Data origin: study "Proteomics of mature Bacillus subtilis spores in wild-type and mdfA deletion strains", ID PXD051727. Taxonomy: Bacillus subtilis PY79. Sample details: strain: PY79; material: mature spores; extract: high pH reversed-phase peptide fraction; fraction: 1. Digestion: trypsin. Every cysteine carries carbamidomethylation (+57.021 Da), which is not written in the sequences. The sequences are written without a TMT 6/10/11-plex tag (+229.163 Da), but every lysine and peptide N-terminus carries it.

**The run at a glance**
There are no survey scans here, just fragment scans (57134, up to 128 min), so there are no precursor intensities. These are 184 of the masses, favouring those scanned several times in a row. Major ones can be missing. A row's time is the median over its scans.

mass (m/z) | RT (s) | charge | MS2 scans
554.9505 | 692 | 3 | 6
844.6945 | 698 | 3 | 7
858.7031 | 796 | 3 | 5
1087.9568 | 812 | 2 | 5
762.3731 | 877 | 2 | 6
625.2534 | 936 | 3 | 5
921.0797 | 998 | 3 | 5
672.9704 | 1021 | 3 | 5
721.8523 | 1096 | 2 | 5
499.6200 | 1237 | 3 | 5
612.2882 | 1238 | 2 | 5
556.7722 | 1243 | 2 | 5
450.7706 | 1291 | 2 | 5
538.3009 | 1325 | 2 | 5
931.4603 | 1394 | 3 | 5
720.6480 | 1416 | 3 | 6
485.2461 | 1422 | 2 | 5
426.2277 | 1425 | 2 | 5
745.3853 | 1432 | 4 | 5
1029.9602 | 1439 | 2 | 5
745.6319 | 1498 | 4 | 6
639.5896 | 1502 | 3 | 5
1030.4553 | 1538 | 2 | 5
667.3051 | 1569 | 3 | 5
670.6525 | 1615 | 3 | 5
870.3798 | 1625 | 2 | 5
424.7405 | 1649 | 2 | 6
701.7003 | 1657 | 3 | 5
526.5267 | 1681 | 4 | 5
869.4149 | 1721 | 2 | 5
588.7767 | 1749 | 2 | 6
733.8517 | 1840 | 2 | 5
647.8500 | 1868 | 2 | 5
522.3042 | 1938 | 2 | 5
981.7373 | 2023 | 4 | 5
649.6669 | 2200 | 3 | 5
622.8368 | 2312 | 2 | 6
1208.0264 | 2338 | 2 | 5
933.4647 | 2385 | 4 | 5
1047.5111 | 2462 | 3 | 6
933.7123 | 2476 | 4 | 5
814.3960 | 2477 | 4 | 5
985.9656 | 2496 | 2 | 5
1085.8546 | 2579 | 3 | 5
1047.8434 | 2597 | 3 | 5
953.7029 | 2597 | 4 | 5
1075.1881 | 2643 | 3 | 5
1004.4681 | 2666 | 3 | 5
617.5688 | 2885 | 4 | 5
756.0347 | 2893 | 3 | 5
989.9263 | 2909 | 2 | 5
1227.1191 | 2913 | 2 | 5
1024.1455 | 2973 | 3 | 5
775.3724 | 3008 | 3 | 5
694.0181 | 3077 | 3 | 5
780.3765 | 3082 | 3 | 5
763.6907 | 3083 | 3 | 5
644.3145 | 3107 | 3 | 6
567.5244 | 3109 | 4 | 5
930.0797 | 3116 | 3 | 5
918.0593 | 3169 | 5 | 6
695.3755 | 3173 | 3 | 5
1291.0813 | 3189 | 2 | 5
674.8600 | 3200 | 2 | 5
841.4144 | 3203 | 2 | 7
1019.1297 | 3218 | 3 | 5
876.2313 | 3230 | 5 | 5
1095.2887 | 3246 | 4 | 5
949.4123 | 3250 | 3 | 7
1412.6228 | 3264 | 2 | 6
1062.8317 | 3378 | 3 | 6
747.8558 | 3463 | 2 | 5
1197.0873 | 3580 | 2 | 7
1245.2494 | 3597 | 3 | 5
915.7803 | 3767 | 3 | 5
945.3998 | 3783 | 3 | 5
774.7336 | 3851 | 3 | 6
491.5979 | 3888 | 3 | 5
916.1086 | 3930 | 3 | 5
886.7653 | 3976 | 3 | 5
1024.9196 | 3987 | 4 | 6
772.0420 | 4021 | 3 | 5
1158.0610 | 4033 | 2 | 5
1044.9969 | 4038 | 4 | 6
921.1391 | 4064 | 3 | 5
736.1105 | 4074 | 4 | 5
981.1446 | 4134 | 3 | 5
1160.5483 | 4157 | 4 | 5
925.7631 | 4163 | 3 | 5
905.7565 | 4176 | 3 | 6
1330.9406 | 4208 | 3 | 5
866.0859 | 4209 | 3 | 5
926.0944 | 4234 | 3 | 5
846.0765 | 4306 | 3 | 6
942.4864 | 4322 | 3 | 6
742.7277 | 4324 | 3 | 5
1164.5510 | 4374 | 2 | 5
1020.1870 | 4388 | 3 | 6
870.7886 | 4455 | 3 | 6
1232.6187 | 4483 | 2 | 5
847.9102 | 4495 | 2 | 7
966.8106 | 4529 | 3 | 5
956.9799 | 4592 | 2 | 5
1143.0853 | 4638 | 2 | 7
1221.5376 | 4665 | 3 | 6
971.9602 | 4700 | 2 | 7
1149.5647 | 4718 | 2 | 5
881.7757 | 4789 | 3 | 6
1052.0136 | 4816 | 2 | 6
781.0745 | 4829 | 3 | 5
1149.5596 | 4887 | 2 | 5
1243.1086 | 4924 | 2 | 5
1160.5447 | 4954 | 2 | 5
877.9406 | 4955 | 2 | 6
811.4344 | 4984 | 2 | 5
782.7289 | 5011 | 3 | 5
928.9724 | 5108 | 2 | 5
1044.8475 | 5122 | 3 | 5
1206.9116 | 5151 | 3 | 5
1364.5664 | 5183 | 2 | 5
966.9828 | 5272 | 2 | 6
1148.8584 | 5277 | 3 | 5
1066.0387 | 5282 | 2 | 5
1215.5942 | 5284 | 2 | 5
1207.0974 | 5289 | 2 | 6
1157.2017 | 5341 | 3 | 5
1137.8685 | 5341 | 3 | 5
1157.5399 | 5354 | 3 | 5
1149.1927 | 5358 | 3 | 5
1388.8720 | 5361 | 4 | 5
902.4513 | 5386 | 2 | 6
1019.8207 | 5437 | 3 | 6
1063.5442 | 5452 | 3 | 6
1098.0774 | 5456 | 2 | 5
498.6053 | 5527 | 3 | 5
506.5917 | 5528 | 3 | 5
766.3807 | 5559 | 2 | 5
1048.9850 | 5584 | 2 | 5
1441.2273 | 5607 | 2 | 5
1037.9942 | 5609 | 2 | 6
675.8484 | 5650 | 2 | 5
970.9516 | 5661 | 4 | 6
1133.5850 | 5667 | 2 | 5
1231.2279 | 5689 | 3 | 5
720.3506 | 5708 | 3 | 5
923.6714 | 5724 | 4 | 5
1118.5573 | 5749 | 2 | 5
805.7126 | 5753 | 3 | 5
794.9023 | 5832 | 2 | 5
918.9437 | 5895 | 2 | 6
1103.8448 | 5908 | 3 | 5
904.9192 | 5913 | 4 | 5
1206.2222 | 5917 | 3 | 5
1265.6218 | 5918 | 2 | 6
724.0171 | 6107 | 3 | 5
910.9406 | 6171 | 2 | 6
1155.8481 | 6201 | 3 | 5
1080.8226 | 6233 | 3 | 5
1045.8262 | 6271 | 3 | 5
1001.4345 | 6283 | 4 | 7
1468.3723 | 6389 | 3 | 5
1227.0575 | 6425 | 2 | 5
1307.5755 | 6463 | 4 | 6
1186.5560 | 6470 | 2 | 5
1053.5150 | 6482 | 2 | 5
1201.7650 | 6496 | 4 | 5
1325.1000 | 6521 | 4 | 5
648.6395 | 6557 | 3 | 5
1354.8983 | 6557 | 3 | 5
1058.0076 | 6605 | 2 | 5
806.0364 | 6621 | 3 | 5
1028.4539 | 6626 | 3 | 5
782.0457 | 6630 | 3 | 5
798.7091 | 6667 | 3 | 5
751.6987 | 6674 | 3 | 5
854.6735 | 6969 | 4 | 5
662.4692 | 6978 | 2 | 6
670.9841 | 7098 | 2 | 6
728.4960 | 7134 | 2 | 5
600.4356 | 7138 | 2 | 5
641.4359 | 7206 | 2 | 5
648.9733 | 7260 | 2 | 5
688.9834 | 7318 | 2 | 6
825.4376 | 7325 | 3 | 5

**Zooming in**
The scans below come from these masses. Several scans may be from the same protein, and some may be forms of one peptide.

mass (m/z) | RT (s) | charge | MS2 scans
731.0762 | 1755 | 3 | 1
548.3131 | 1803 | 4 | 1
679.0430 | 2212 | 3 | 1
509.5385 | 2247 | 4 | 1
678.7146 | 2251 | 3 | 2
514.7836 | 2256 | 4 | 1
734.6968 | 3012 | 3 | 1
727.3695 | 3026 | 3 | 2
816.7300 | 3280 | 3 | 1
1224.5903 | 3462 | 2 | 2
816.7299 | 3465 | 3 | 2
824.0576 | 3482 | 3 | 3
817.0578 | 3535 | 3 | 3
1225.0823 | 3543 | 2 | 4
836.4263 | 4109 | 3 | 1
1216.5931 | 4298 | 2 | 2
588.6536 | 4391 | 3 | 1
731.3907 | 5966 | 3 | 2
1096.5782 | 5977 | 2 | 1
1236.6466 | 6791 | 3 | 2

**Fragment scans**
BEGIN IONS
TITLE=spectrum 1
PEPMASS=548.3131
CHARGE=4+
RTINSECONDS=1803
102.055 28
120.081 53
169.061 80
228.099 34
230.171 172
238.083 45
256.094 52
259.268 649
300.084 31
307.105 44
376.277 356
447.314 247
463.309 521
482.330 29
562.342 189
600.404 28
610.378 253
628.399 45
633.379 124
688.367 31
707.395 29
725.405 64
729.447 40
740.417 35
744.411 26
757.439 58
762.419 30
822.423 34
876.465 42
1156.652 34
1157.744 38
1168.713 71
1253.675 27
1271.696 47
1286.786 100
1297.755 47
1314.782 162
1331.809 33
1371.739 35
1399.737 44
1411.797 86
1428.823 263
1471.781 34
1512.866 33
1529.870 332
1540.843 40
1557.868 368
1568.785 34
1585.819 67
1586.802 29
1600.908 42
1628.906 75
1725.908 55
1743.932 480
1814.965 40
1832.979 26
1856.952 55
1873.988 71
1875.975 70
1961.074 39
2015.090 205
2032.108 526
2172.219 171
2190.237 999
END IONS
Best candidate: RLEEAKENEADAK - secure, 99%
Protein: Trigger factor (tig, P80698)
Fragment assignments: 2190.237 [p] | 1743.932 [b(11)] | 1557.868 [b(9)] | 376.277 [y(1)] | 1529.870 [a(9)] | 1428.823 [b(8)] | 447.314 [y(2)] | 562.342 [y(3)] | 230.171 [intact tag] | 1314.782 [b(7)] | 633.379 [y(4)] | 1286.786 [a(7)] | 1411.797 [b(8)-NH3] | 1628.906 [b(10)] | 1168.713 [b(6)-NH3] | 757.439 [b(4)] | 1725.908 [b(11)-H2O] | 1297.755 [b(7)-NH3] | 628.399 [b(3)] | 876.465 [y(6)] | 1600.908 [a(10)] | 1814.965 [b(12)] | 729.447 [a(4)] | 1540.843 [b(9)-NH3] | 740.417 [b(4)-NH3] | 762.419 [y(5)] | 482.330 [b(2)-NH3] | 102.055 [imm E] | 600.404 [a(3)] | 744.411 [y(5)-H2O]

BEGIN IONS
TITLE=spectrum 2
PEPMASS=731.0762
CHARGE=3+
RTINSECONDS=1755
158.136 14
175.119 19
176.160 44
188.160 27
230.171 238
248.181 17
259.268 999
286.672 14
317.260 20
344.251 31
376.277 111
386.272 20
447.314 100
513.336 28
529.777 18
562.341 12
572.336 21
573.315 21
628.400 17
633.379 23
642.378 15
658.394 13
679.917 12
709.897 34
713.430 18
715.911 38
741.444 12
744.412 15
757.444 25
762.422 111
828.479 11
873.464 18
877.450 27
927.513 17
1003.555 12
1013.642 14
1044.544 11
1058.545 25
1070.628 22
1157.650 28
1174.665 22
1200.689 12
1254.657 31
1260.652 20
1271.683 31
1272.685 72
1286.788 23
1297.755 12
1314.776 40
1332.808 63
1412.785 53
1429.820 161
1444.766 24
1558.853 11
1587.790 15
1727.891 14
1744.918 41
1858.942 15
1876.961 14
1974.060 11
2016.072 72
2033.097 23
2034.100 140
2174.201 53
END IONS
Against scan 1, this peptide measures about 0.98 Da heavier. Recurring here: that scan's b(3), b(4), b(7), y(1), y(2), y(3), y(4) and y(5). Moved by the same mass: scan 1's b(8) to 1429.820, b(9) to 1558.853, b(11) to 1744.918, y(6) to 877.450.
Best candidate: RLEEAKEN[+0.9840]EADAK - secure, 99%
Protein: Trigger factor (tig, P80698)
Fragment assignments: 230.171 [intact tag] | 1429.820 [b(8)] | 376.277 [y(1)] | 762.422 [y(5)] | 447.314 [y(2)] | 1412.785 [b(8)-NH3] | 1744.918 [b(11)] | 1314.776 [b(7)] | 877.450 [y(6)] | 757.444 [b(4)] | 633.379 [y(4)] | 1286.788 [a(7)] | 386.272 [b(1)] | 628.400 [b(3)] | 744.412 [y(5)-H2O] | 1727.891 [b(11)-NH3] | 1297.755 [b(7)-NH3] | 562.341 [y(3)] | 828.479 [b(5)] | 1558.853 [b(9)]

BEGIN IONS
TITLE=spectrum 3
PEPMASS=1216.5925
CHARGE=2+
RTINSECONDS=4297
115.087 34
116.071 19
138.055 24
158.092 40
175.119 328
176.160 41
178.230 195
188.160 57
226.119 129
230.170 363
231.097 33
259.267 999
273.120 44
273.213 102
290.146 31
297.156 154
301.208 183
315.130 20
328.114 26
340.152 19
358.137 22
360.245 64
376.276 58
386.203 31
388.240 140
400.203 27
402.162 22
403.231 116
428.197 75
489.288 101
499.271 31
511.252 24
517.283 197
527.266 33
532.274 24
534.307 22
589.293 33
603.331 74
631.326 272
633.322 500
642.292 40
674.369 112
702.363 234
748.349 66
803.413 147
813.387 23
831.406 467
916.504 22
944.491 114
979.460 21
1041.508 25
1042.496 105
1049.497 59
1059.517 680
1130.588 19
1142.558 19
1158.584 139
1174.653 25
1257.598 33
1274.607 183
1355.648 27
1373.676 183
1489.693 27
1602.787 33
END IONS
Best candidate: ASENAEIDVPQAMVDTELDR - secure, 99%
Protein: Trigger factor (tig, P80698)
Fragment assignments: 1059.517 [b(8)] | 633.322 [y(5)] | 831.406 [b(6)] | 230.170 [intact tag] | 175.119 [y(1)] | 631.326 [b(4)] | 702.363 [b(5)] | 517.283 [b(3)] | 1373.676 [y(12)] | 301.208 [b(1)] | 1274.607 [y(11)] | 297.156 [int(PQA)] | 803.413 [a(6)] | 388.240 [b(2)] | 1158.584 [b(9)] | 226.119 [int(PQ)] | 403.231 [y(3)] | 944.491 [b(7)] | 674.369 [a(5)] | 1042.496 [b(8)-NH3] | 273.213 [a(1)] | 489.288 [a(3)] | 428.197 [int(PQAM)] | 603.331 [a(4)] | 748.349 [y(6)] | 360.245 [a(2)] | 1049.497 [y(9)] | 273.120 [y(2)-NH3] | 158.092 [y(1)-NH3] | 642.292 [int(PQAMVD)] | 231.097 [int(TE)] | 527.266 [int(PQAMV)] | 290.146 [y(2)] | 386.203 [y(3)-NH3] | 499.271 [b(3)-H2O] | 1041.508 [b(8)-H2O] | 532.274 [y(4)] | 402.162 [int(SENA)] | 315.130 [int(ENA)] | 1130.588 [a(9)]

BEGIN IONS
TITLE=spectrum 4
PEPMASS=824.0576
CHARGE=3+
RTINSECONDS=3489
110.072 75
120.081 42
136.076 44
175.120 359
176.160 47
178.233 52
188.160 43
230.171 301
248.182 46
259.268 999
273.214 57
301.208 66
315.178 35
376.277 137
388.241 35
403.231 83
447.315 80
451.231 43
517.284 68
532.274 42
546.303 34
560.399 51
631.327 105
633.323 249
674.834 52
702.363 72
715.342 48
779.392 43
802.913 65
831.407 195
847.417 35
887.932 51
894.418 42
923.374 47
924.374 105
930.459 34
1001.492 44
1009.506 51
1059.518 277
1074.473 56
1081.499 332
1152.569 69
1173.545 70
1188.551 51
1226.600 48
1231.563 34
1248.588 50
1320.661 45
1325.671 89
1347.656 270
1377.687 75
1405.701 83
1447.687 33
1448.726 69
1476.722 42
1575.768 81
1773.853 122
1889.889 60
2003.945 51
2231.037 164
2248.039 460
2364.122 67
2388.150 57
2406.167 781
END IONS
Compared with scan 3, this peptide measures about 37.98 Da heavier. The peaks in common include that scan's b(3), b(4), b(5), b(6), y(1), y(3), y(4) and y(5).
Best candidate: ASENAEIDVPQAM[+15.9949]VDTELDR with a sodium ion in place of a proton (+21.982 Da) (unlocalised) - probable, 90%
Protein: Trigger factor (tig, P80698)
Fragment assignments: 175.120 [y(1)] | 1081.499 [b(8)] | 230.171 [intact tag] | 633.323 [y(5)] | 831.407 [b(6)] | 1773.853 [b(15)-CH4SO] | 631.327 [b(4)] | 1325.671 [y(12)-CH4SO] | 403.231 [y(3)] | 1575.768 [y(14)-CH4SO] | 702.363 [b(5)] | 1448.726 [a(12)] | 517.284 [b(3)] | 301.208 [b(1)] | 1889.889 [y(17)-CH4SO] | 273.214 [a(1)] | 2003.945 [b(17)-CH4SO] | 1226.600 [y(11)-CH4SO] | 1001.492 [y(9)-CH4SO] | 532.274 [y(4)] | 1476.722 [b(12)] | 388.241 [b(2)] | 847.417 [y(7)] | 930.459 [y(8)-CH4SO]

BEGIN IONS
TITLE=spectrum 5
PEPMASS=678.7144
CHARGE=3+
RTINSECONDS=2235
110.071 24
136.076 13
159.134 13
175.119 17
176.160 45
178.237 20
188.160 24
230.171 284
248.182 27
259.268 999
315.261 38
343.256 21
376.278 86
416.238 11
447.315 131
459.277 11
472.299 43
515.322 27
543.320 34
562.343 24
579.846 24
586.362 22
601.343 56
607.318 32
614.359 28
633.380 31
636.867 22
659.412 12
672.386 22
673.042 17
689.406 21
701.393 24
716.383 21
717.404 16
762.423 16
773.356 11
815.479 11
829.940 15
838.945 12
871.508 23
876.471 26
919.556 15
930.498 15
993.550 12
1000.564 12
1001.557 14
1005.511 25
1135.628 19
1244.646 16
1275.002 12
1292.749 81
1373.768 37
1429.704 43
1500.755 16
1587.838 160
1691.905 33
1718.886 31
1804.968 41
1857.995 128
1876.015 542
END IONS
Relative to scan 1, this peptide measures about 156.10 Da lighter. Recurring here: that scan's y(1), y(2), y(3), y(4), y(5) and y(6). Shifted by that mass: that scan's b(3) to 472.299 (b(2) here), b(4) to 601.343 (b(3) here), b(11) to 1587.838 (b(10) here).
Best candidate: LEEAKENEADAK - secure, 99%
Protein: Trigger factor (tig, P80698)
Fragment assignments: 230.171 [intact tag] | 1587.838 [b(10)] | 447.315 [y(2)] | 376.278 [y(1)] | 601.343 [b(3)] | 472.299 [b(2)] | 315.261 [a(1)] | 1691.905 [y(11)] | 633.380 [y(4)] | 515.322 [b(5)++] | 876.471 [y(6)] | 1005.511 [y(7)] | 562.343 [y(3)] | 701.393 [b(8)++] | 579.846 [b(6)++] | 672.386 [b(4)] | 636.867 [b(7)++] | 343.256 [b(1)] | 673.042 [p-NH3+++] | 762.423 [y(5)] | 717.404 [y(9)++] | 829.940 [b(11)++]

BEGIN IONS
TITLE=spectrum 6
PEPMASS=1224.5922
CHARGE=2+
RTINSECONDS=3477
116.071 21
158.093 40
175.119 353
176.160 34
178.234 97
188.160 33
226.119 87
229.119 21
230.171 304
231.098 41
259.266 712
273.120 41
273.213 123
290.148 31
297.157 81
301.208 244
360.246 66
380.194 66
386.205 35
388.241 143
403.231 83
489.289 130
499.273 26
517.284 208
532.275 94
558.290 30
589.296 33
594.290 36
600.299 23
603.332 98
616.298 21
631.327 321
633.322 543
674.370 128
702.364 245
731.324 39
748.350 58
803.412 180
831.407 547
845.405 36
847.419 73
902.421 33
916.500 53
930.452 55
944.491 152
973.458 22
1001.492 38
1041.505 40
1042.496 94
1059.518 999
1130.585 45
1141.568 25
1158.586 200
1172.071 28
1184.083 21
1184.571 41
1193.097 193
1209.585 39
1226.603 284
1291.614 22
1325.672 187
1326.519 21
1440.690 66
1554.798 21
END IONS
Compared with scan 3, the neutral mass is about 16.00 Da heavier. Recurring here: that scan's b(8), b(9), y(1), y(2), y(3), y(4), y(5) and y(6).
Best candidate: ASENAEIDVPQAM[+15.9949]VDTELDR - secure, 99%
Protein: Trigger factor (tig, P80698)
Fragment assignments: 1059.518 [b(8)] | 831.407 [b(6)] | 633.322 [y(5)] | 175.119 [y(1)] | 631.327 [b(4)] | 230.171 [intact tag] | 1226.603 [y(11)-CH4SO] | 702.364 [b(5)] | 301.208 [b(1)] | 517.284 [b(3)] | 1158.586 [b(9)] | 1325.672 [y(12)-CH4SO] | 803.412 [a(6)] | 944.491 [b(7)] | 388.241 [b(2)] | 489.289 [a(3)] | 674.370 [a(5)] | 273.213 [a(1)] | 603.332 [a(4)] | 1042.496 [b(8)-NH3] | 532.275 [y(4)] | 226.119 [int(PQ)] | 403.231 [y(3)] | 297.157 [int(PQA)] | 847.419 [y(7)] | 360.246 [a(2)] | 748.350 [y(6)] | 930.452 [y(8)-CH4SO] | 916.500 [a(7)] | 1130.585 [a(9)] | 273.120 [y(2)-NH3] | 231.098 [int(TE)] | 158.093 [y(1)-NH3] | 1041.505 [b(8)-H2O] | 731.324 [y(6)-NH3] | 1001.492 [y(9)-CH4SO] | 386.205 [y(3)-NH3] | 290.148 [y(2)] | 499.273 [b(3)-H2O] | 1141.568 [b(9)-NH3] | 616.298 [y(5)-NH3] | 229.119 [int(ID)]

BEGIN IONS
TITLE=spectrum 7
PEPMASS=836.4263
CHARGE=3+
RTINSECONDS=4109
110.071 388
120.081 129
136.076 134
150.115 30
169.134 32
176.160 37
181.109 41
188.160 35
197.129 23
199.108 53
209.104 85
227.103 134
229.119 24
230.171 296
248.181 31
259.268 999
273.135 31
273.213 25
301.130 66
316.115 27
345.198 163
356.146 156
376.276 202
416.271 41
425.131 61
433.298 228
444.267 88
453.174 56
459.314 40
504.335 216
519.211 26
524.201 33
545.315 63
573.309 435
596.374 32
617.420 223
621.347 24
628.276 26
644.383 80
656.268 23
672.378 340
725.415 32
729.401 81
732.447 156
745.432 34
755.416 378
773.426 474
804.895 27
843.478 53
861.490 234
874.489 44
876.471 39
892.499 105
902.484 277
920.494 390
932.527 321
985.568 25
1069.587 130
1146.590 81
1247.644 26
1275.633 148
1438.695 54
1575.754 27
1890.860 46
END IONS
Best candidate: DVEVTFPEEYHAEDLAGK - secure, 99%
Protein: Trigger factor (tig, P80698)
Fragment assignments: 773.426 [b(5)] | 573.309 [b(3)] | 920.494 [b(6)] | 110.071 [imm H] | 755.416 [b(5)-H2O] | 672.378 [b(4)] | 932.527 [y(7)] | 230.171 [intact tag] | 902.484 [b(6)-H2O] | 861.490 [y(6)] | 433.298 [y(2)] | 617.420 [y(4)] | 504.335 [y(3)] | 376.276 [y(1)] | 345.198 [b(1)] | 732.447 [y(5)] | 356.146 [int(PEE)] | 1275.633 [b(9)] | 136.076 [imm Y] | 227.103 [int(PE)] | 1069.587 [y(8)] | 120.081 [imm F] | 892.499 [a(6)] | 444.267 [b(2)] | 209.104 [int(HA)] | 1146.590 [b(8)] | 644.383 [a(4)] | 301.130 [int(YH)] | 545.315 [a(3)] | 453.174 [int(HAED)] | 1438.695 [b(10)] | 199.108 [int(PE-CO)] | 843.478 [y(6)-H2O] | 1890.860 [b(14)] | 181.109 [int(HA-CO)] | 416.271 [a(2)] | 745.432 [a(5)] | 273.135 [int(YH-CO)] | 1575.754 [b(11)] | 316.115 [int(AED)] | 519.211 [int(PEEY)] | 1247.644 [a(9)] | 229.119 [int(VE)] | 656.268 [int(PEEYH)]

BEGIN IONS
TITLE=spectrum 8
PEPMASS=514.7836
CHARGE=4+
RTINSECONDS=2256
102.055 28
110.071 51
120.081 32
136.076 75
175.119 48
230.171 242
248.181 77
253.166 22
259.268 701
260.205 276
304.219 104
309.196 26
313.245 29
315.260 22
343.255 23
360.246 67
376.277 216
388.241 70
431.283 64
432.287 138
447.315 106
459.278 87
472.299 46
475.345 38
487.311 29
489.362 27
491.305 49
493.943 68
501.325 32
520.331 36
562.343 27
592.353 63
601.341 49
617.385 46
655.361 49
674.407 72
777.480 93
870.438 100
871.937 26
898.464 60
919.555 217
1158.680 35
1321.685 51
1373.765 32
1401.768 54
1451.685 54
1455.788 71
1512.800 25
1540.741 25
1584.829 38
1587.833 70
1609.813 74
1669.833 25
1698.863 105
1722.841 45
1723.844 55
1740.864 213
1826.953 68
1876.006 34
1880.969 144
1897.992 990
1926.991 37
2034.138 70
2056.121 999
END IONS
Best candidate: LEEAKENEADAK with a sodium ion in place of a proton (+21.982 Da) (unlocalised) - uncertain, 40%; or something else - uncertain, 60%
Protein: Trigger factor (tig, P80698), if the peptide is right
Fragment assignments: 2056.121 [p] | 230.171 [intact tag] | 376.277 [y(1)] | 447.315 [y(2)] | 1609.813 [b(10)] | 1455.788 [y(9)] | 1401.768 [b(8)] | 601.341 [b(3)] | 655.361 [y(4)] | 472.299 [b(2)] | 1584.829 [y(10)] | 1158.680 [b(6)] | 1373.765 [a(8)] | 102.055 [imm E] | 343.255 [b(1)] | 315.260 [a(1)]

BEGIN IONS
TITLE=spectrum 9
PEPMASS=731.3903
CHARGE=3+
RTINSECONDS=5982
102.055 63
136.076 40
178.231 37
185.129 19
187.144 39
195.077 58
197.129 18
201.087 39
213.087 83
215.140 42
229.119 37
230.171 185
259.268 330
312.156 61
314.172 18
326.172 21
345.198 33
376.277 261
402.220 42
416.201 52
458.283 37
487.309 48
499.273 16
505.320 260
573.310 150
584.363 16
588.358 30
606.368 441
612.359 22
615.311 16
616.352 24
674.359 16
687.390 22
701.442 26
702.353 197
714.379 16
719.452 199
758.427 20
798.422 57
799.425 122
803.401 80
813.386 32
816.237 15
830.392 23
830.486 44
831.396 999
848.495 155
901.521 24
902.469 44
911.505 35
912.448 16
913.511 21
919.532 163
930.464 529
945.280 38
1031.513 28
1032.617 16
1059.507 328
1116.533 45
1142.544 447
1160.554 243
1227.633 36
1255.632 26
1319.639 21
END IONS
Best candidate: DIDEEVETLAELTEK - secure, 99%
Protein: Trigger factor (tig, P80698)
Fragment assignments: 831.396 [b(5)] | 930.464 [b(6)] | 1142.544 [b(8)-H2O] | 606.368 [y(3)] | 1059.507 [b(7)] | 376.277 [y(1)] | 505.320 [y(2)] | 1160.554 [b(8)] | 719.452 [y(4)] | 702.353 [b(4)] | 230.171 [intact tag] | 919.532 [y(6)] | 848.495 [y(5)] | 573.310 [b(3)] | 803.401 [a(5)] | 102.055 [imm E] | 487.309 [y(2)-H2O] | 830.486 [y(5)-H2O] | 902.469 [a(6)] | 215.140 [int(TL)] | 201.087 [int(AE)] | 187.144 [int(TL-CO)] | 458.283 [b(2)] | 229.119 [int(ID)] | 345.198 [b(1)] | 813.386 [b(5)-H2O] | 588.358 [y(3)-H2O] | 1031.513 [a(7)] | 1255.632 [b(9)-H2O] | 701.442 [y(4)-H2O] | 901.521 [y(6)-H2O] | 185.129 [int(LA)] | 197.129 [int(TL-H2O)] | 314.172 [int(LAE)] | 674.359 [a(4)] | 1032.617 [y(7)] | 912.448 [b(6)-H2O]

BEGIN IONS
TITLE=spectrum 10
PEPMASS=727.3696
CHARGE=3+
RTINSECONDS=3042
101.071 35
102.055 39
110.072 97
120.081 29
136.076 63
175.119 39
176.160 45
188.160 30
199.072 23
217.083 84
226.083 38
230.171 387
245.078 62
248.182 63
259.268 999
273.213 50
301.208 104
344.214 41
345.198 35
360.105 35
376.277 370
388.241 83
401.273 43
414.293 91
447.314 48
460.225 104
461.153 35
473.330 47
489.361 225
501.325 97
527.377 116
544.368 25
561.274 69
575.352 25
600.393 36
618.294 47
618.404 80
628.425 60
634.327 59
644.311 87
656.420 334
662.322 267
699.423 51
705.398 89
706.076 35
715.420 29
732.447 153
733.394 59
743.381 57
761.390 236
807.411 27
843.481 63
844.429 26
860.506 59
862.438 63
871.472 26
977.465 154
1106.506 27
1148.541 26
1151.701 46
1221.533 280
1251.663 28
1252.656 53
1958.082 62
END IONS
Best candidate: DDTTVTDEDVQNELK - secure, 99%
Protein: Trigger factor (tig, P80698)
Fragment assignments: 230.171 [intact tag] | 376.277 [y(1)] | 1221.533 [b(9)] | 662.322 [b(4)] | 761.390 [b(5)] | 489.361 [y(2)] | 977.465 [b(7)] | 732.447 [y(4)] | 460.225 [b(2)] | 644.311 [b(4)-H2O] | 618.404 [y(3)] | 561.274 [b(3)] | 843.481 [y(5)-NH3] | 862.438 [b(6)] | 860.506 [y(5)] | 733.394 [a(5)] | 634.327 [a(4)] | 743.381 [b(5)-H2O] | 102.055 [imm E] | 600.393 [y(3)-H2O] | 461.153 [int(TDED)] | 101.071 [imm Q] | 345.198 [b(1)] | 360.105 [int(DED)] | 715.420 [y(4)-NH3] | 1106.506 [b(8)] | 844.429 [b(6)-H2O]

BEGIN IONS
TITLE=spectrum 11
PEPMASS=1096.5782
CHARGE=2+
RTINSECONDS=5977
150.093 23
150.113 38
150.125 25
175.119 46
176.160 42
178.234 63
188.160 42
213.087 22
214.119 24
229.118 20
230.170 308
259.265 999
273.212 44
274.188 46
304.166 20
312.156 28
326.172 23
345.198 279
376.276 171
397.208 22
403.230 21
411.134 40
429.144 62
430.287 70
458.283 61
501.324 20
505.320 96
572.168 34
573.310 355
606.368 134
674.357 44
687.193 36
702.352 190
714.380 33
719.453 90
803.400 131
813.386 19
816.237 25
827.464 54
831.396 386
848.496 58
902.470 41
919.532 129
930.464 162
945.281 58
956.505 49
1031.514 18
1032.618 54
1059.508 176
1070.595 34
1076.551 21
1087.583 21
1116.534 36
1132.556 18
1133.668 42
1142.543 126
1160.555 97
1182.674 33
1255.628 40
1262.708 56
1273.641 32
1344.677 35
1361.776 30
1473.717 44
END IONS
Same neutral mass as scan 9, in a different charge state and at about the same time. Recurring here: scan 9's b(8), y(1), y(2), y(3), y(4), y(5), y(6) and y(7).
Best candidate: DIDEEVETLAELTEK - secure, 99%
Protein: Trigger factor (tig, P80698)
Fragment assignments: 831.396 [b(5)] | 573.310 [b(3)] | 230.170 [intact tag] | 345.198 [b(1)] | 702.352 [b(4)] | 1059.508 [b(7)] | 376.276 [y(1)] | 930.464 [b(6)] | 606.368 [y(3)] | 803.400 [a(5)] | 919.532 [y(6)] | 1142.543 [b(8)-H2O] | 1160.555 [b(8)] | 505.320 [y(2)] | 719.453 [y(4)] | 430.287 [a(2)] | 458.283 [b(2)] | 848.496 [y(5)] | 1262.708 [y(9)] | 1032.618 [y(7)] | 1473.717 [b(11)] | 674.357 [a(4)] | 1133.668 [y(8)] | 902.470 [a(6)] | 1255.628 [b(9)-H2O] | 1344.677 [b(10)] | 1273.641 [b(9)] | 1361.776 [y(10)] | 1087.583 [p-H2O++] | 229.118 [int(ID)] | 813.386 [b(5)-H2O] | 1132.556 [a(8)] | 1031.514 [a(7)]

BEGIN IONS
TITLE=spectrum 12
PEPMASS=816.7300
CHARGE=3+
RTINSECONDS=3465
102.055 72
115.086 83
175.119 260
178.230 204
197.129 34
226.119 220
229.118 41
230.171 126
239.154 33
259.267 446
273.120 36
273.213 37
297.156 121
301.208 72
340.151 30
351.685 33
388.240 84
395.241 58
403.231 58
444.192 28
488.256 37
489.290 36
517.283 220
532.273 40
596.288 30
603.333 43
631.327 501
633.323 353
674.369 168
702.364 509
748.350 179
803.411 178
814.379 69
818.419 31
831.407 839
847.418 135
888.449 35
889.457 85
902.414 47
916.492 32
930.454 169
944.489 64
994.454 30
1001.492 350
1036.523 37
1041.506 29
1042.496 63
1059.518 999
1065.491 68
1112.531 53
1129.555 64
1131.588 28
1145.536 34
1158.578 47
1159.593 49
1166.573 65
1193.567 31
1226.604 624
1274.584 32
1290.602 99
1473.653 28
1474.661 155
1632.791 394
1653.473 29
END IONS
Same neutral mass as scan 6, at another charge and at about the same time. Recurring here: that scan's b(8), b(9), y(1), y(3), y(4), y(5), y(6) and y(7).
Best candidate: ASENAEIDVPQAM[+15.9949]VDTELDR - secure, 99%
Protein: Trigger factor (tig, P80698)
Fragment assignments: 1059.518 [b(8)] | 831.407 [b(6)] | 1226.604 [y(11)-CH4SO] | 702.364 [b(5)] | 631.327 [b(4)] | 633.323 [y(5)] | 1001.492 [y(9)-CH4SO] | 175.119 [y(1)] | 517.283 [b(3)] | 226.119 [int(PQ)] | 748.350 [y(6)] | 803.411 [a(6)] | 930.454 [y(8)-CH4SO] | 674.369 [a(5)] | 847.418 [y(7)] | 230.171 [intact tag] | 297.156 [int(PQA)] | 1290.602 [y(11)] | 388.240 [b(2)] | 102.055 [imm E] | 301.208 [b(1)] | 814.379 [b(6)-NH3] | 1065.491 [y(9)] | 1129.555 [y(10)-CH4SO] | 944.489 [b(7)] | 1042.496 [b(8)-NH3] | 403.231 [y(3)] | 1158.578 [b(9)] | 603.333 [a(4)] | 229.118 [int(ID)] | 532.273 [y(4)] | 273.213 [a(1)] | 489.290 [a(3)] | 273.120 [y(2)-NH3] | 197.129 [int(VP)] | 916.492 [a(7)] | 994.454 [y(8)] | 1041.506 [b(8)-H2O] | 444.192 [int(PQAM[+15.9949])]

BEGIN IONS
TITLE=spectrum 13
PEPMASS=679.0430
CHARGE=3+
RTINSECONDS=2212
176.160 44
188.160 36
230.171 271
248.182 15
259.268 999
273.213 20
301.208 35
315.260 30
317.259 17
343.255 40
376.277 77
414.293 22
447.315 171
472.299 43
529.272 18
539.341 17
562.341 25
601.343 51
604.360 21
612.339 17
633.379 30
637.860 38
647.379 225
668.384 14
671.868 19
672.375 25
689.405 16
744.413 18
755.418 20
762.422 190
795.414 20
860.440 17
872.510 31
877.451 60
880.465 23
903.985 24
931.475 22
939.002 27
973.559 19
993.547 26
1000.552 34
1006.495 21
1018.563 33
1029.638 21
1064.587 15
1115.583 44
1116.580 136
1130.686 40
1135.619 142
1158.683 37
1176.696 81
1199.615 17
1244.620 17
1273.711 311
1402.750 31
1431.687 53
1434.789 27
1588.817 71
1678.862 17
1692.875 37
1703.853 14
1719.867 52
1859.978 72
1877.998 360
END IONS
Against scan 5, this peptide measures about 0.99 Da heavier. The peaks in common include that scan's b(2), b(3), b(4), y(1), y(2), y(3), y(4) and y(5). Moved by the same mass: that scan's b(10) to 1588.817, y(6) to 877.451, y(7) to 1006.495, y(11) to 1692.875.
Best candidate: LEEAKEN[+0.9840]EADAK - secure, 99%
Protein: Trigger factor (tig, P80698)
Fragment assignments: 1273.711 [b(7)] | 230.171 [intact tag] | 762.422 [y(5)] | 447.315 [y(2)] | 376.277 [y(1)] | 1588.817 [b(10)] | 877.451 [y(6)] | 601.343 [b(3)] | 472.299 [b(2)] | 343.255 [b(1)] | 1130.686 [a(6)] | 1692.875 [y(11)] | 1158.683 [b(6)] | 1402.750 [b(8)] | 315.260 [a(1)] | 633.379 [y(4)] | 1434.789 [y(9)] | 562.341 [y(3)] | 672.375 [b(4)] | 1006.495 [y(7)] | 1029.638 [b(5)] | 744.413 [y(5)-H2O]

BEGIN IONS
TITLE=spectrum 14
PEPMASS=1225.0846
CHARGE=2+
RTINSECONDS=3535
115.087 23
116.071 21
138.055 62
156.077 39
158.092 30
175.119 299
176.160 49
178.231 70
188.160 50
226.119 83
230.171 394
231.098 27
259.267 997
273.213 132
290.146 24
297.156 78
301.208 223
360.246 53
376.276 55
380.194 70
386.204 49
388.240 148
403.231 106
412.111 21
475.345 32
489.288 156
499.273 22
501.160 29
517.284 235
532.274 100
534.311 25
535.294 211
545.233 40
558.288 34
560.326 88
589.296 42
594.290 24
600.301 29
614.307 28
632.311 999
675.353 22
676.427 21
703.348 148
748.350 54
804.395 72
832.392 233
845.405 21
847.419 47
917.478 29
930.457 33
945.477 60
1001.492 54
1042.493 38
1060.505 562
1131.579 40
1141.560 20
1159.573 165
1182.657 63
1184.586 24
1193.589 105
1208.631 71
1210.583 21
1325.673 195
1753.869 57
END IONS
Relative to scan 6, the neutral mass is about 0.98 Da heavier. Recurring here: that scan's b(2), b(3), y(1), y(2), y(3), y(4), y(6) and y(7). Shifted by that mass: scan 6's b(4) to 632.311, b(5) to 703.348, b(6) to 832.392, b(7) to 945.477, b(8) to 1060.505.
Best candidate: ASEN[+0.9840]AEIDVPQAM[+15.9949]VDTELDR - secure, 98%
Protein: Trigger factor (tig, P80698)
Fragment assignments: 632.311 [b(4)] | 1060.505 [b(8)] | 230.171 [intact tag] | 175.119 [y(1)] | 517.284 [b(3)] | 832.392 [b(6)] | 301.208 [b(1)] | 1325.673 [y(12)-CH4SO] | 1159.573 [b(9)] | 489.288 [a(3)] | 703.348 [b(5)] | 388.240 [b(2)] | 273.213 [a(1)] | 403.231 [y(3)] | 532.274 [y(4)] | 226.119 [int(PQ)] | 297.156 [int(PQA)] | 804.395 [a(6)] | 945.477 [b(7)] | 1753.869 [y(16)-CH4SO] | 748.350 [y(6)] | 1001.492 [y(9)-CH4SO] | 360.246 [a(2)] | 386.204 [y(3)-NH3] | 847.419 [y(7)] | 1131.579 [a(9)] | 1042.493 [b(8)-H2O] | 930.457 [y(8)-CH4SO] | 158.092 [y(1)-NH3] | 917.478 [a(7)] | 231.098 [int(TE)] | 290.146 [y(2)] | 675.353 [a(5)] | 499.273 [b(3)-H2O] | 1141.560 [b(9)-H2O]

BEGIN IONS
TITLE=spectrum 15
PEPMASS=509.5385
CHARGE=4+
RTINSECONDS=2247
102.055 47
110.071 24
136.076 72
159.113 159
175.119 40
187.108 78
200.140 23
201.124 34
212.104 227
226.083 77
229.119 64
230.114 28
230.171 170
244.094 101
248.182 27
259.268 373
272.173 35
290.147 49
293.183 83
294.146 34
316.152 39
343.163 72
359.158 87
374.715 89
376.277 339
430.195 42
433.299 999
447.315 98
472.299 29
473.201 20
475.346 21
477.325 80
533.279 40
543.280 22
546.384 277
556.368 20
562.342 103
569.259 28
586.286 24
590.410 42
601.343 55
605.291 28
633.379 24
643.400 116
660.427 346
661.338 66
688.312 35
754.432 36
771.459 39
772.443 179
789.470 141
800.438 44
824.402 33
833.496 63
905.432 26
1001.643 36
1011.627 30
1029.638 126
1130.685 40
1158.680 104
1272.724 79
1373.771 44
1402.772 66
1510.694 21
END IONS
Best candidate: LEEAKENEADAK selected as M+1 - secure, 99%
Protein: Trigger factor (tig, P80698)
Fragment assignments: 376.277 [y(1)] | 230.171 [intact tag] | 1029.638 [b(5)] | 1158.680 [b(6)] | 562.342 [y(3)] | 447.315 [y(2)] | 1272.724 [b(7)] | 601.343 [b(3)] | 102.055 [imm E] | 1130.685 [a(6)] | 1001.643 [a(5)] | 1011.627 [b(5)-H2O] | 472.299 [b(2)] | 633.379 [y(4)]

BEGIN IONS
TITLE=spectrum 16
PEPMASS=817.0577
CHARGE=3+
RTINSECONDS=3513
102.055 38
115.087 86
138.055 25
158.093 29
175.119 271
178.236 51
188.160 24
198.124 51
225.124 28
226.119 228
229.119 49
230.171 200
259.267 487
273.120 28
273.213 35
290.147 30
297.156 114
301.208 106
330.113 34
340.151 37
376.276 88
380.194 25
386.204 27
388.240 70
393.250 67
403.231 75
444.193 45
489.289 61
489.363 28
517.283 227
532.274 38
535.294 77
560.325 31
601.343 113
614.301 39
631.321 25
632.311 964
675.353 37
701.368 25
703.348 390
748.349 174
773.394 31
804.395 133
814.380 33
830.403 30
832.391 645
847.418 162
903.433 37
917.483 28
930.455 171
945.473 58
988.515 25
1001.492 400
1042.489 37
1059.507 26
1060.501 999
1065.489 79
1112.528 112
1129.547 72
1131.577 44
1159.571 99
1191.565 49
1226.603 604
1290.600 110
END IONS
The same neutral mass as scan 14, at another charge and at about the same time. Recurring here: scan 14's b(8), b(9), y(1), y(2), y(3), y(4), y(6) and y(7).
Best candidate: ASEN[+0.9840]AEIDVPQAM[+15.9949]VDTELDR - secure, 99%
Protein: Trigger factor (tig, P80698)
Fragment assignments: 1060.501 [b(8)] | 632.311 [b(4)] | 832.391 [b(6)] | 1226.603 [y(11)-CH4SO] | 1001.492 [y(9)-CH4SO] | 703.348 [b(5)] | 175.119 [y(1)] | 226.119 [int(PQ)] | 517.283 [b(3)] | 230.171 [intact tag] | 748.349 [y(6)] | 930.455 [y(8)-CH4SO] | 847.418 [y(7)] | 804.395 [a(6)] | 297.156 [int(PQA)] | 1290.600 [y(11)] | 301.208 [b(1)] | 1159.571 [b(9)] | 1065.489 [y(9)] | 403.231 [y(3)] | 1129.547 [y(10)-CH4SO] | 388.240 [b(2)] | 489.289 [a(3)] | 945.473 [b(7)] | 198.124 [int(PQ-CO)] | 229.119 [int(ID)] | 444.193 [int(PQAM[+15.9949])] | 1131.577 [a(9)] | 614.301 [b(4)-H2O] | 102.055 [imm E] | 532.274 [y(4)] | 675.353 [a(5)] | 1042.489 [b(8)-H2O] | 273.213 [a(1)] | 814.380 [b(6)-H2O] | 290.147 [y(2)] | 158.093 [y(1)-NH3] | 273.120 [y(2)-NH3] | 917.483 [a(7)] | 386.204 [y(3)-NH3]

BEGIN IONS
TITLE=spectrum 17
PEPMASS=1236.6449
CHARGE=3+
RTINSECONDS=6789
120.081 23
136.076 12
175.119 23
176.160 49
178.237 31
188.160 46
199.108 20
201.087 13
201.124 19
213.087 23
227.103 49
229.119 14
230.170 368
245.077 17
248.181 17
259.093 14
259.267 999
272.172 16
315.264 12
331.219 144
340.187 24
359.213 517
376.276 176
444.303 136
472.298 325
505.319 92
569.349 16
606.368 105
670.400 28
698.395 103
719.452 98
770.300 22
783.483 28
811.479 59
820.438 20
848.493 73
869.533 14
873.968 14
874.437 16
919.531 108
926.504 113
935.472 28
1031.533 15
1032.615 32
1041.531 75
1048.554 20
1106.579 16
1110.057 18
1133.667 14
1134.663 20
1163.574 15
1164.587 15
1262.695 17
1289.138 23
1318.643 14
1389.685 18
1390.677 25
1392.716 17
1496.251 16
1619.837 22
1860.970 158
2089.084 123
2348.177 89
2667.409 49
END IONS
Compared with scan 9, the neutral mass is about 1515.76 Da heavier. Shared peaks include that scan's y(1), y(2), y(3), y(4), y(5), y(6) and y(7). Moved by the same mass: scan 9's b(1) to 1860.970 (b(12) here), b(3) to 2089.084 (b(14) here).
Best candidate: ELPELDDEFAKDIDEEVETLAELTEK - secure, 99%
Protein: Trigger factor (tig, P80698)
Fragment assignments: 359.213 [b(1)] | 230.170 [intact tag] | 472.298 [b(2)] | 376.276 [y(1)] | 1860.970 [b(12)] | 331.219 [a(1)] | 444.303 [a(2)] | 2089.084 [b(14)] | 926.504 [b(6)] | 919.531 [y(6)] | 606.368 [y(3)] | 698.395 [b(4)] | 719.452 [y(4)] | 505.319 [y(2)] | 1041.531 [b(7)] | 848.493 [y(5)] | 811.479 [b(5)] | 227.103 [int(PE)] | 2667.409 [y(19)] | 1032.615 [y(7)] | 670.400 [a(4)] | 783.483 [a(5)] | 340.187 [int(LPE)] | 120.081 [imm F] | 199.108 [int(PE-CO)] | 201.124 [int(LD-CO)] | 1262.695 [y(9)] | 245.077 [int(DE)] | 569.349 [b(3)] | 229.119 [int(LD)] | 1133.667 [y(8)] | 259.093 [int(EE)] | 201.087 [int(AE)]

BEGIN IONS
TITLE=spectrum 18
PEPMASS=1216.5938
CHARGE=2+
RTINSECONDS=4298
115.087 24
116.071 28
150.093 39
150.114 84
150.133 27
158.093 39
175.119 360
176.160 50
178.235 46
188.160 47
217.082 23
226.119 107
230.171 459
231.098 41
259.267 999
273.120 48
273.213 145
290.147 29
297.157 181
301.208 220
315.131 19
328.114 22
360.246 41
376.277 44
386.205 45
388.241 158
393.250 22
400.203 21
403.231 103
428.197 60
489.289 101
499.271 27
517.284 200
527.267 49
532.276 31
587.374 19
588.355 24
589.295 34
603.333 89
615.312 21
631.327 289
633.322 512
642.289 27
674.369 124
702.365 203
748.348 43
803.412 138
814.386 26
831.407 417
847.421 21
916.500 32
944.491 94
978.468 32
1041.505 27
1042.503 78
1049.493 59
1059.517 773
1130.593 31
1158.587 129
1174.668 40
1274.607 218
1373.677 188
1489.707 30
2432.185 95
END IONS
The same precursor as scan 3 and at about the same time. The peaks in common include that scan's y(2), y(3), y(4), y(5), y(6), y(9), y(11) and y(12).
Best candidate: ASENAEIDVPQAMVDTELDR - secure, 99%
Protein: Trigger factor (tig, P80698)
Fragment assignments: 1059.517 [b(8)] | 633.322 [y(5)] | 230.171 [intact tag] | 831.407 [b(6)] | 175.119 [y(1)] | 631.327 [b(4)] | 301.208 [b(1)] | 1274.607 [y(11)] | 702.365 [b(5)] | 517.284 [b(3)] | 1373.677 [y(12)] | 297.157 [int(PQA)] | 388.241 [b(2)] | 273.213 [a(1)] | 803.412 [a(6)] | 1158.587 [b(9)] | 674.369 [a(5)] | 226.119 [int(PQ)] | 403.231 [y(3)] | 489.289 [a(3)] | 2432.185 [p] | 944.491 [b(7)] | 603.333 [a(4)] | 428.197 [int(PQAM)] | 1049.493 [y(9)] | 527.267 [int(PQAMV)] | 273.120 [y(2)-NH3] | 386.205 [y(3)-NH3] | 748.348 [y(6)] | 231.098 [int(TE)] | 360.246 [a(2)] | 158.093 [y(1)-NH3] | 916.500 [a(7)] | 978.468 [y(8)] | 532.276 [y(4)] | 1130.593 [a(9)] | 290.147 [y(2)] | 1041.505 [b(8)-H2O] | 499.271 [b(3)-H2O] | 642.289 [int(PQAMVD)] | 814.386 [b(6)-NH3] | 217.082 [int(SE)] | 847.421 [y(7)] | 615.312 [y(5)-H2O] | 315.131 [int(ENA)]

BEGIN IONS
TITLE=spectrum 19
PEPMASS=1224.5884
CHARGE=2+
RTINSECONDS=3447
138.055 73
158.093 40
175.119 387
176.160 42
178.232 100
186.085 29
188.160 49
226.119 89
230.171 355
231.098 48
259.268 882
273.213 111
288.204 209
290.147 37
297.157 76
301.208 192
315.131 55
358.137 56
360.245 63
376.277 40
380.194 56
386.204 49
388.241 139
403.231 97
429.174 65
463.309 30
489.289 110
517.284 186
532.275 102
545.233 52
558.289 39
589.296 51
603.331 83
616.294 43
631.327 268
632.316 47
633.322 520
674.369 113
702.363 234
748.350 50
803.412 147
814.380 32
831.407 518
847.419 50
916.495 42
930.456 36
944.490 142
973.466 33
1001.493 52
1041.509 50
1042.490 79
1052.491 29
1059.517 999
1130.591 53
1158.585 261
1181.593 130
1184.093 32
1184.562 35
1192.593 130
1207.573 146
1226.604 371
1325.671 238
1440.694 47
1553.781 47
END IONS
Same neutral mass as scan 12, in a different charge state and at about the same time. Shared peaks include scan 12's b(8), b(9), y(1), y(3), y(4), y(5), y(6) and y(7).
Best candidate: ASENAEIDVPQAM[+15.9949]VDTELDR - secure, 99%
Protein: Trigger factor (tig, P80698)
Fragment assignments: 1059.517 [b(8)] | 633.322 [y(5)] | 831.407 [b(6)] | 175.119 [y(1)] | 1226.604 [y(11)-CH4SO] | 230.171 [intact tag] | 631.327 [b(4)] | 1158.585 [b(9)] | 1325.671 [y(12)-CH4SO] | 702.363 [b(5)] | 301.208 [b(1)] | 517.284 [b(3)] | 803.412 [a(6)] | 944.490 [b(7)] | 388.241 [b(2)] | 1192.593 [p-CH4SO++] | 674.369 [a(5)] | 273.213 [a(1)] | 489.289 [a(3)] | 532.275 [y(4)] | 403.231 [y(3)] | 226.119 [int(PQ)] | 603.331 [a(4)] | 1042.490 [b(8)-NH3] | 297.157 [int(PQA)] | 360.245 [a(2)] | 315.131 [int(ENA)] | 1130.591 [a(9)] | 1001.493 [y(9)-CH4SO] | 847.419 [y(7)] | 748.350 [y(6)] | 1041.509 [b(8)-H2O] | 386.204 [y(3)-NH3] | 231.098 [int(TE)] | 1553.781 [y(14)-CH4SO] | 1440.694 [y(13)-CH4SO] | 616.294 [y(5)-NH3] | 916.495 [a(7)] | 158.093 [y(1)-NH3] | 290.147 [y(2)] | 930.456 [y(8)-CH4SO] | 814.380 [b(6)-NH3]

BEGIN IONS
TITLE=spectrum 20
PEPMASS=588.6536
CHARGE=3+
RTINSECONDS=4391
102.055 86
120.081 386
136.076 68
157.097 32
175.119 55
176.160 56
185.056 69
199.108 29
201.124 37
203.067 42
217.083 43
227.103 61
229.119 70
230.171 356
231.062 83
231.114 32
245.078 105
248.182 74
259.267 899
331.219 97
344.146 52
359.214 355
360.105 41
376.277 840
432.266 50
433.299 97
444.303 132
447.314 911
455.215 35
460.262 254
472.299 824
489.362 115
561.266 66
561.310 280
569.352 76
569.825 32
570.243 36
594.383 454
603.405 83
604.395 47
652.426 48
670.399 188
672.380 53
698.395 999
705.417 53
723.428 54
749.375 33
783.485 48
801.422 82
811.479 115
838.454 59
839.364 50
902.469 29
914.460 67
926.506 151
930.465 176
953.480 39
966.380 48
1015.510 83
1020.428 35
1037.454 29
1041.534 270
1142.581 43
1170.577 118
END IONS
Compared with scan 17, this peptide measures about 1943.97 Da lighter. The peaks in common include scan 17's b(1), b(2), b(3), b(4), b(5), b(6), b(7) and y(1). Moved by the same mass: that scan's y(19) to 723.428 (y(4) here).
Best candidate: ELPELDDEFAK - secure, 99%
Protein: Trigger factor (tig, P80698)
Fragment assignments: 698.395 [b(4)] | 447.314 [y(2)] | 376.277 [y(1)] | 472.299 [b(2)] | 594.383 [y(3)] | 120.081 [imm F] | 230.171 [intact tag] | 359.214 [b(1)] | 1041.534 [b(7)] | 670.399 [a(4)] | 926.506 [b(6)] | 444.303 [a(2)] | 1170.577 [b(8)] | 811.479 [b(5)] | 245.078 [int(DE)] | 331.219 [a(1)] | 102.055 [imm E] | 231.062 [int(DD)] | 569.352 [b(3)] | 229.119 [int(LD)] | 227.103 [int(PE)] | 838.454 [y(5)] | 723.428 [y(4)] | 705.417 [y(4)-H2O] | 344.146 [int(LDD)] | 783.485 [a(5)] | 217.083 [int(DE-CO)] | 1142.581 [a(8)] | 203.067 [int(DD-CO)] | 360.105 [int(DDE)] | 953.480 [y(6)] | 201.124 [int(LD-CO)] | 570.243 [int(PELDD)] | 455.215 [int(PELD)] | 199.108 [int(PE-CO)]
Probably co-isolated: LEAEEEIAYIK (3+), giving 489.362 [y(2)] | 652.426 [y(3)] | 672.380 [b(4)] | 801.422 [b(5)] | 930.465 [b(6)]

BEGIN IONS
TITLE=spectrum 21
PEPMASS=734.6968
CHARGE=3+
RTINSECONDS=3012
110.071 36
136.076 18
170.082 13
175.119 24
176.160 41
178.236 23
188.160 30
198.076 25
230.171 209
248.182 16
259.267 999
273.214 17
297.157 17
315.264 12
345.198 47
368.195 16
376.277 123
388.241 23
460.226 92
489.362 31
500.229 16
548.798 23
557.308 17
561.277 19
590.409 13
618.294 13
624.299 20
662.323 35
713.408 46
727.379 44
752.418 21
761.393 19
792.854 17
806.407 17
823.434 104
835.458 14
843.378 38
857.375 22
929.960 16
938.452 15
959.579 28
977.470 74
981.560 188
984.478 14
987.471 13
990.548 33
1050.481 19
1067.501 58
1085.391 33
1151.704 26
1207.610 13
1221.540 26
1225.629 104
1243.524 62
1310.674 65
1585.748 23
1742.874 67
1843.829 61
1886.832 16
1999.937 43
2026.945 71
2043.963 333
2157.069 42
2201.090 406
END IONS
Against scan 10, this peptide measures about 21.98 Da heavier. Shared peaks include that scan's b(1), b(2), b(3), b(4), b(5), b(7), y(1) and y(2). Moved by the same mass: that scan's b(9) to 1243.524.
Best candidate: DDTTVTDEDVQNELK with a sodium ion in place of a proton (+21.982 Da) (unlocalised) - probable, 90%
Protein: Trigger factor (tig, P80698)
Fragment assignments: 230.171 [intact tag] | 376.277 [y(1)] | 1225.629 [y(8)] | 460.226 [b(2)] | 977.470 [b(7)] | 1742.874 [y(13)] | 1243.524 [b(9)] | 345.198 [b(1)] | 662.323 [b(4)] | 489.362 [y(2)] | 959.579 [y(6)] | 548.798 [y(7)++] | 561.277 [b(3)] | 761.393 [b(5)] | 1207.610 [y(8)-H2O]

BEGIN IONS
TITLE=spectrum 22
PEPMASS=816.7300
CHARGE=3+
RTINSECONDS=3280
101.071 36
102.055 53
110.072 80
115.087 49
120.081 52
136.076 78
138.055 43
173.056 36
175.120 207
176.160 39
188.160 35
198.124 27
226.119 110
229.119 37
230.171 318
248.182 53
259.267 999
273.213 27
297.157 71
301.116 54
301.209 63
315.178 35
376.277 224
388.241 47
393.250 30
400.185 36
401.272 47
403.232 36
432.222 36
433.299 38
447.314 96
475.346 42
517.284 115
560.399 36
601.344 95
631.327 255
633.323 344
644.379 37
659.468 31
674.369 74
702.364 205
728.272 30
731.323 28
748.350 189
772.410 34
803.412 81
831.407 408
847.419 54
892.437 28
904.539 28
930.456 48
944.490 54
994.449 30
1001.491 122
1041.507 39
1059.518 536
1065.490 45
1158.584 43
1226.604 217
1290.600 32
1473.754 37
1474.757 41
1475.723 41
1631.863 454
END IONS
Same precursor as scan 12, but 3 min earlier. Shared peaks include that scan's y(1), y(3), y(5), y(6), y(7), y(8), y(9) and y(11).
Best candidate: ASENAEIDVPQAM[+15.9949]VDTELDR - secure, 99%
Protein: Trigger factor (tig, P80698)
Fragment assignments: 1059.518 [b(8)] | 831.407 [b(6)] | 633.323 [y(5)] | 230.171 [intact tag] | 631.327 [b(4)] | 1226.604 [y(11)-CH4SO] | 175.120 [y(1)] | 702.364 [b(5)] | 748.350 [y(6)] | 1001.491 [y(9)-CH4SO] | 517.284 [b(3)] | 803.412 [a(6)] | 674.369 [a(5)] | 297.157 [int(PQA)] | 301.209 [b(1)] | 847.419 [y(7)] | 944.490 [b(7)] | 102.055 [imm E] | 930.456 [y(8)-CH4SO] | 388.241 [b(2)] | 1065.490 [y(9)] | 1158.584 [b(9)] | 1041.507 [b(8)-H2O] | 101.071 [imm Q] | 403.232 [y(3)] | 1290.600 [y(11)] | 994.449 [y(8)] | 731.323 [y(6)-NH3] | 273.213 [a(1)]

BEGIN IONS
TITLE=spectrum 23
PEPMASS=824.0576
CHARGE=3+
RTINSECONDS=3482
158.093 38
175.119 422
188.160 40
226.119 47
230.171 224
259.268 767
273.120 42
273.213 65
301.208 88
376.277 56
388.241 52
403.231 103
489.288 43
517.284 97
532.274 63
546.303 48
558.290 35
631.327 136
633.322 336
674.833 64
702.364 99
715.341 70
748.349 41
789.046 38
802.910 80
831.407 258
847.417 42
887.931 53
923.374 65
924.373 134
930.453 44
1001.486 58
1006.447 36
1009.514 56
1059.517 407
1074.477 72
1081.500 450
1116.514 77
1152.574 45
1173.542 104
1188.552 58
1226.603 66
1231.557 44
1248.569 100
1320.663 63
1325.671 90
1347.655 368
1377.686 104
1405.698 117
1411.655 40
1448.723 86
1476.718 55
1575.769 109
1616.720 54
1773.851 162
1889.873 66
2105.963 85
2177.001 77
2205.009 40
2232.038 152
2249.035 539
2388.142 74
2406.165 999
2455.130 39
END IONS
Same precursor as scan 4 and at about the same time. The peaks in common include scan 4's b(6), b(8), b(12), y(1), y(3), y(4), y(5) and y(7).
Best candidate: ASENAEIDVPQAM[+15.9949]VDTELDR and a sodium ion in place of a proton (+21.982 Da), position not fixed by the fragments - probable, 90%
Protein: Trigger factor (tig, P80698)
Fragment assignments: 1081.500 [b(8)] | 175.119 [y(1)] | 633.322 [y(5)] | 831.407 [b(6)] | 230.171 [intact tag] | 1773.851 [b(15)-CH4SO] | 631.327 [b(4)] | 1575.769 [y(14)-CH4SO] | 403.231 [y(3)] | 702.364 [b(5)] | 517.284 [b(3)] | 1325.671 [y(12)-CH4SO] | 301.208 [b(1)] | 1448.723 [a(12)] | 2105.963 [y(19)-CH4SO] | 1226.603 [y(11)-CH4SO] | 273.213 [a(1)] | 532.274 [y(4)] | 1476.718 [b(12)] | 388.241 [b(2)] | 930.453 [y(8)-CH4SO] | 489.288 [a(3)] | 847.417 [y(7)] | 273.120 [y(2)-NH3] | 748.349 [y(6)] | 158.093 [y(1)-NH3]

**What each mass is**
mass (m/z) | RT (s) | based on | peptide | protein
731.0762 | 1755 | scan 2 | RLEEAKEN[+0.9840]EADAK | tig
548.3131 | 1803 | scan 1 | RLEEAKENEADAK | tig
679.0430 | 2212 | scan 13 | LEEAKEN[+0.9840]EADAK | tig
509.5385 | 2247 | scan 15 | LEEAKENEADAK selected as M+1 | tig
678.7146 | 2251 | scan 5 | LEEAKENEADAK | tig
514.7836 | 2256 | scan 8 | LEEAKENEADAK and a sodium ion in place of a proton (+21.982 Da), position not fixed by the fragments (only a guess) | tig, if the peptide is right
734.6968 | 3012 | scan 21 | DDTTVTDEDVQNELK plus a sodium ion in place of a proton (+21.982 Da), site not determined | tig
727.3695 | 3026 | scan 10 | DDTTVTDEDVQNELK | tig
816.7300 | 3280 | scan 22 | ASENAEIDVPQAM[+15.9949]VDTELDR | tig
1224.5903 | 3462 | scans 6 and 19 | ASENAEIDVPQAM[+15.9949]VDTELDR | tig
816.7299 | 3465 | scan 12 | ASENAEIDVPQAM[+15.9949]VDTELDR | tig
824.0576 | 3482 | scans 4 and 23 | ASENAEIDVPQAM[+15.9949]VDTELDR with a sodium ion in place of a proton (+21.982 Da) (unlocalised) | tig
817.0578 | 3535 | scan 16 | ASEN[+0.9840]AEIDVPQAM[+15.9949]VDTELDR | tig
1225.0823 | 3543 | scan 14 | ASEN[+0.9840]AEIDVPQAM[+15.9949]VDTELDR | tig
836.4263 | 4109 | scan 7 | DVEVTFPEEYHAEDLAGK | tig
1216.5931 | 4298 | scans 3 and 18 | ASENAEIDVPQAMVDTELDR | tig
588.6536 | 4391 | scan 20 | ELPELDDEFAK | tig
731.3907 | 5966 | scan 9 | DIDEEVETLAELTEK | tig
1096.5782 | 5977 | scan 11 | DIDEEVETLAELTEK | tig
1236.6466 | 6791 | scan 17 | ELPELDDEFAKDIDEEVETLAELTEK | tig

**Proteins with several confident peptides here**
- Scans 1, 2, 3, 4, 5, 6, 7, 9, 10, 11, 12, 13, 14, 15, 16, 17, 18, 19, 20, 21, 22 and 23: 8 peptides of Trigger factor (tig, P80698). These scans cover residues 129-143, 214-231, 246-271, 275-287 and 296-315 of its 424 residues. Scan 8 may belong here too.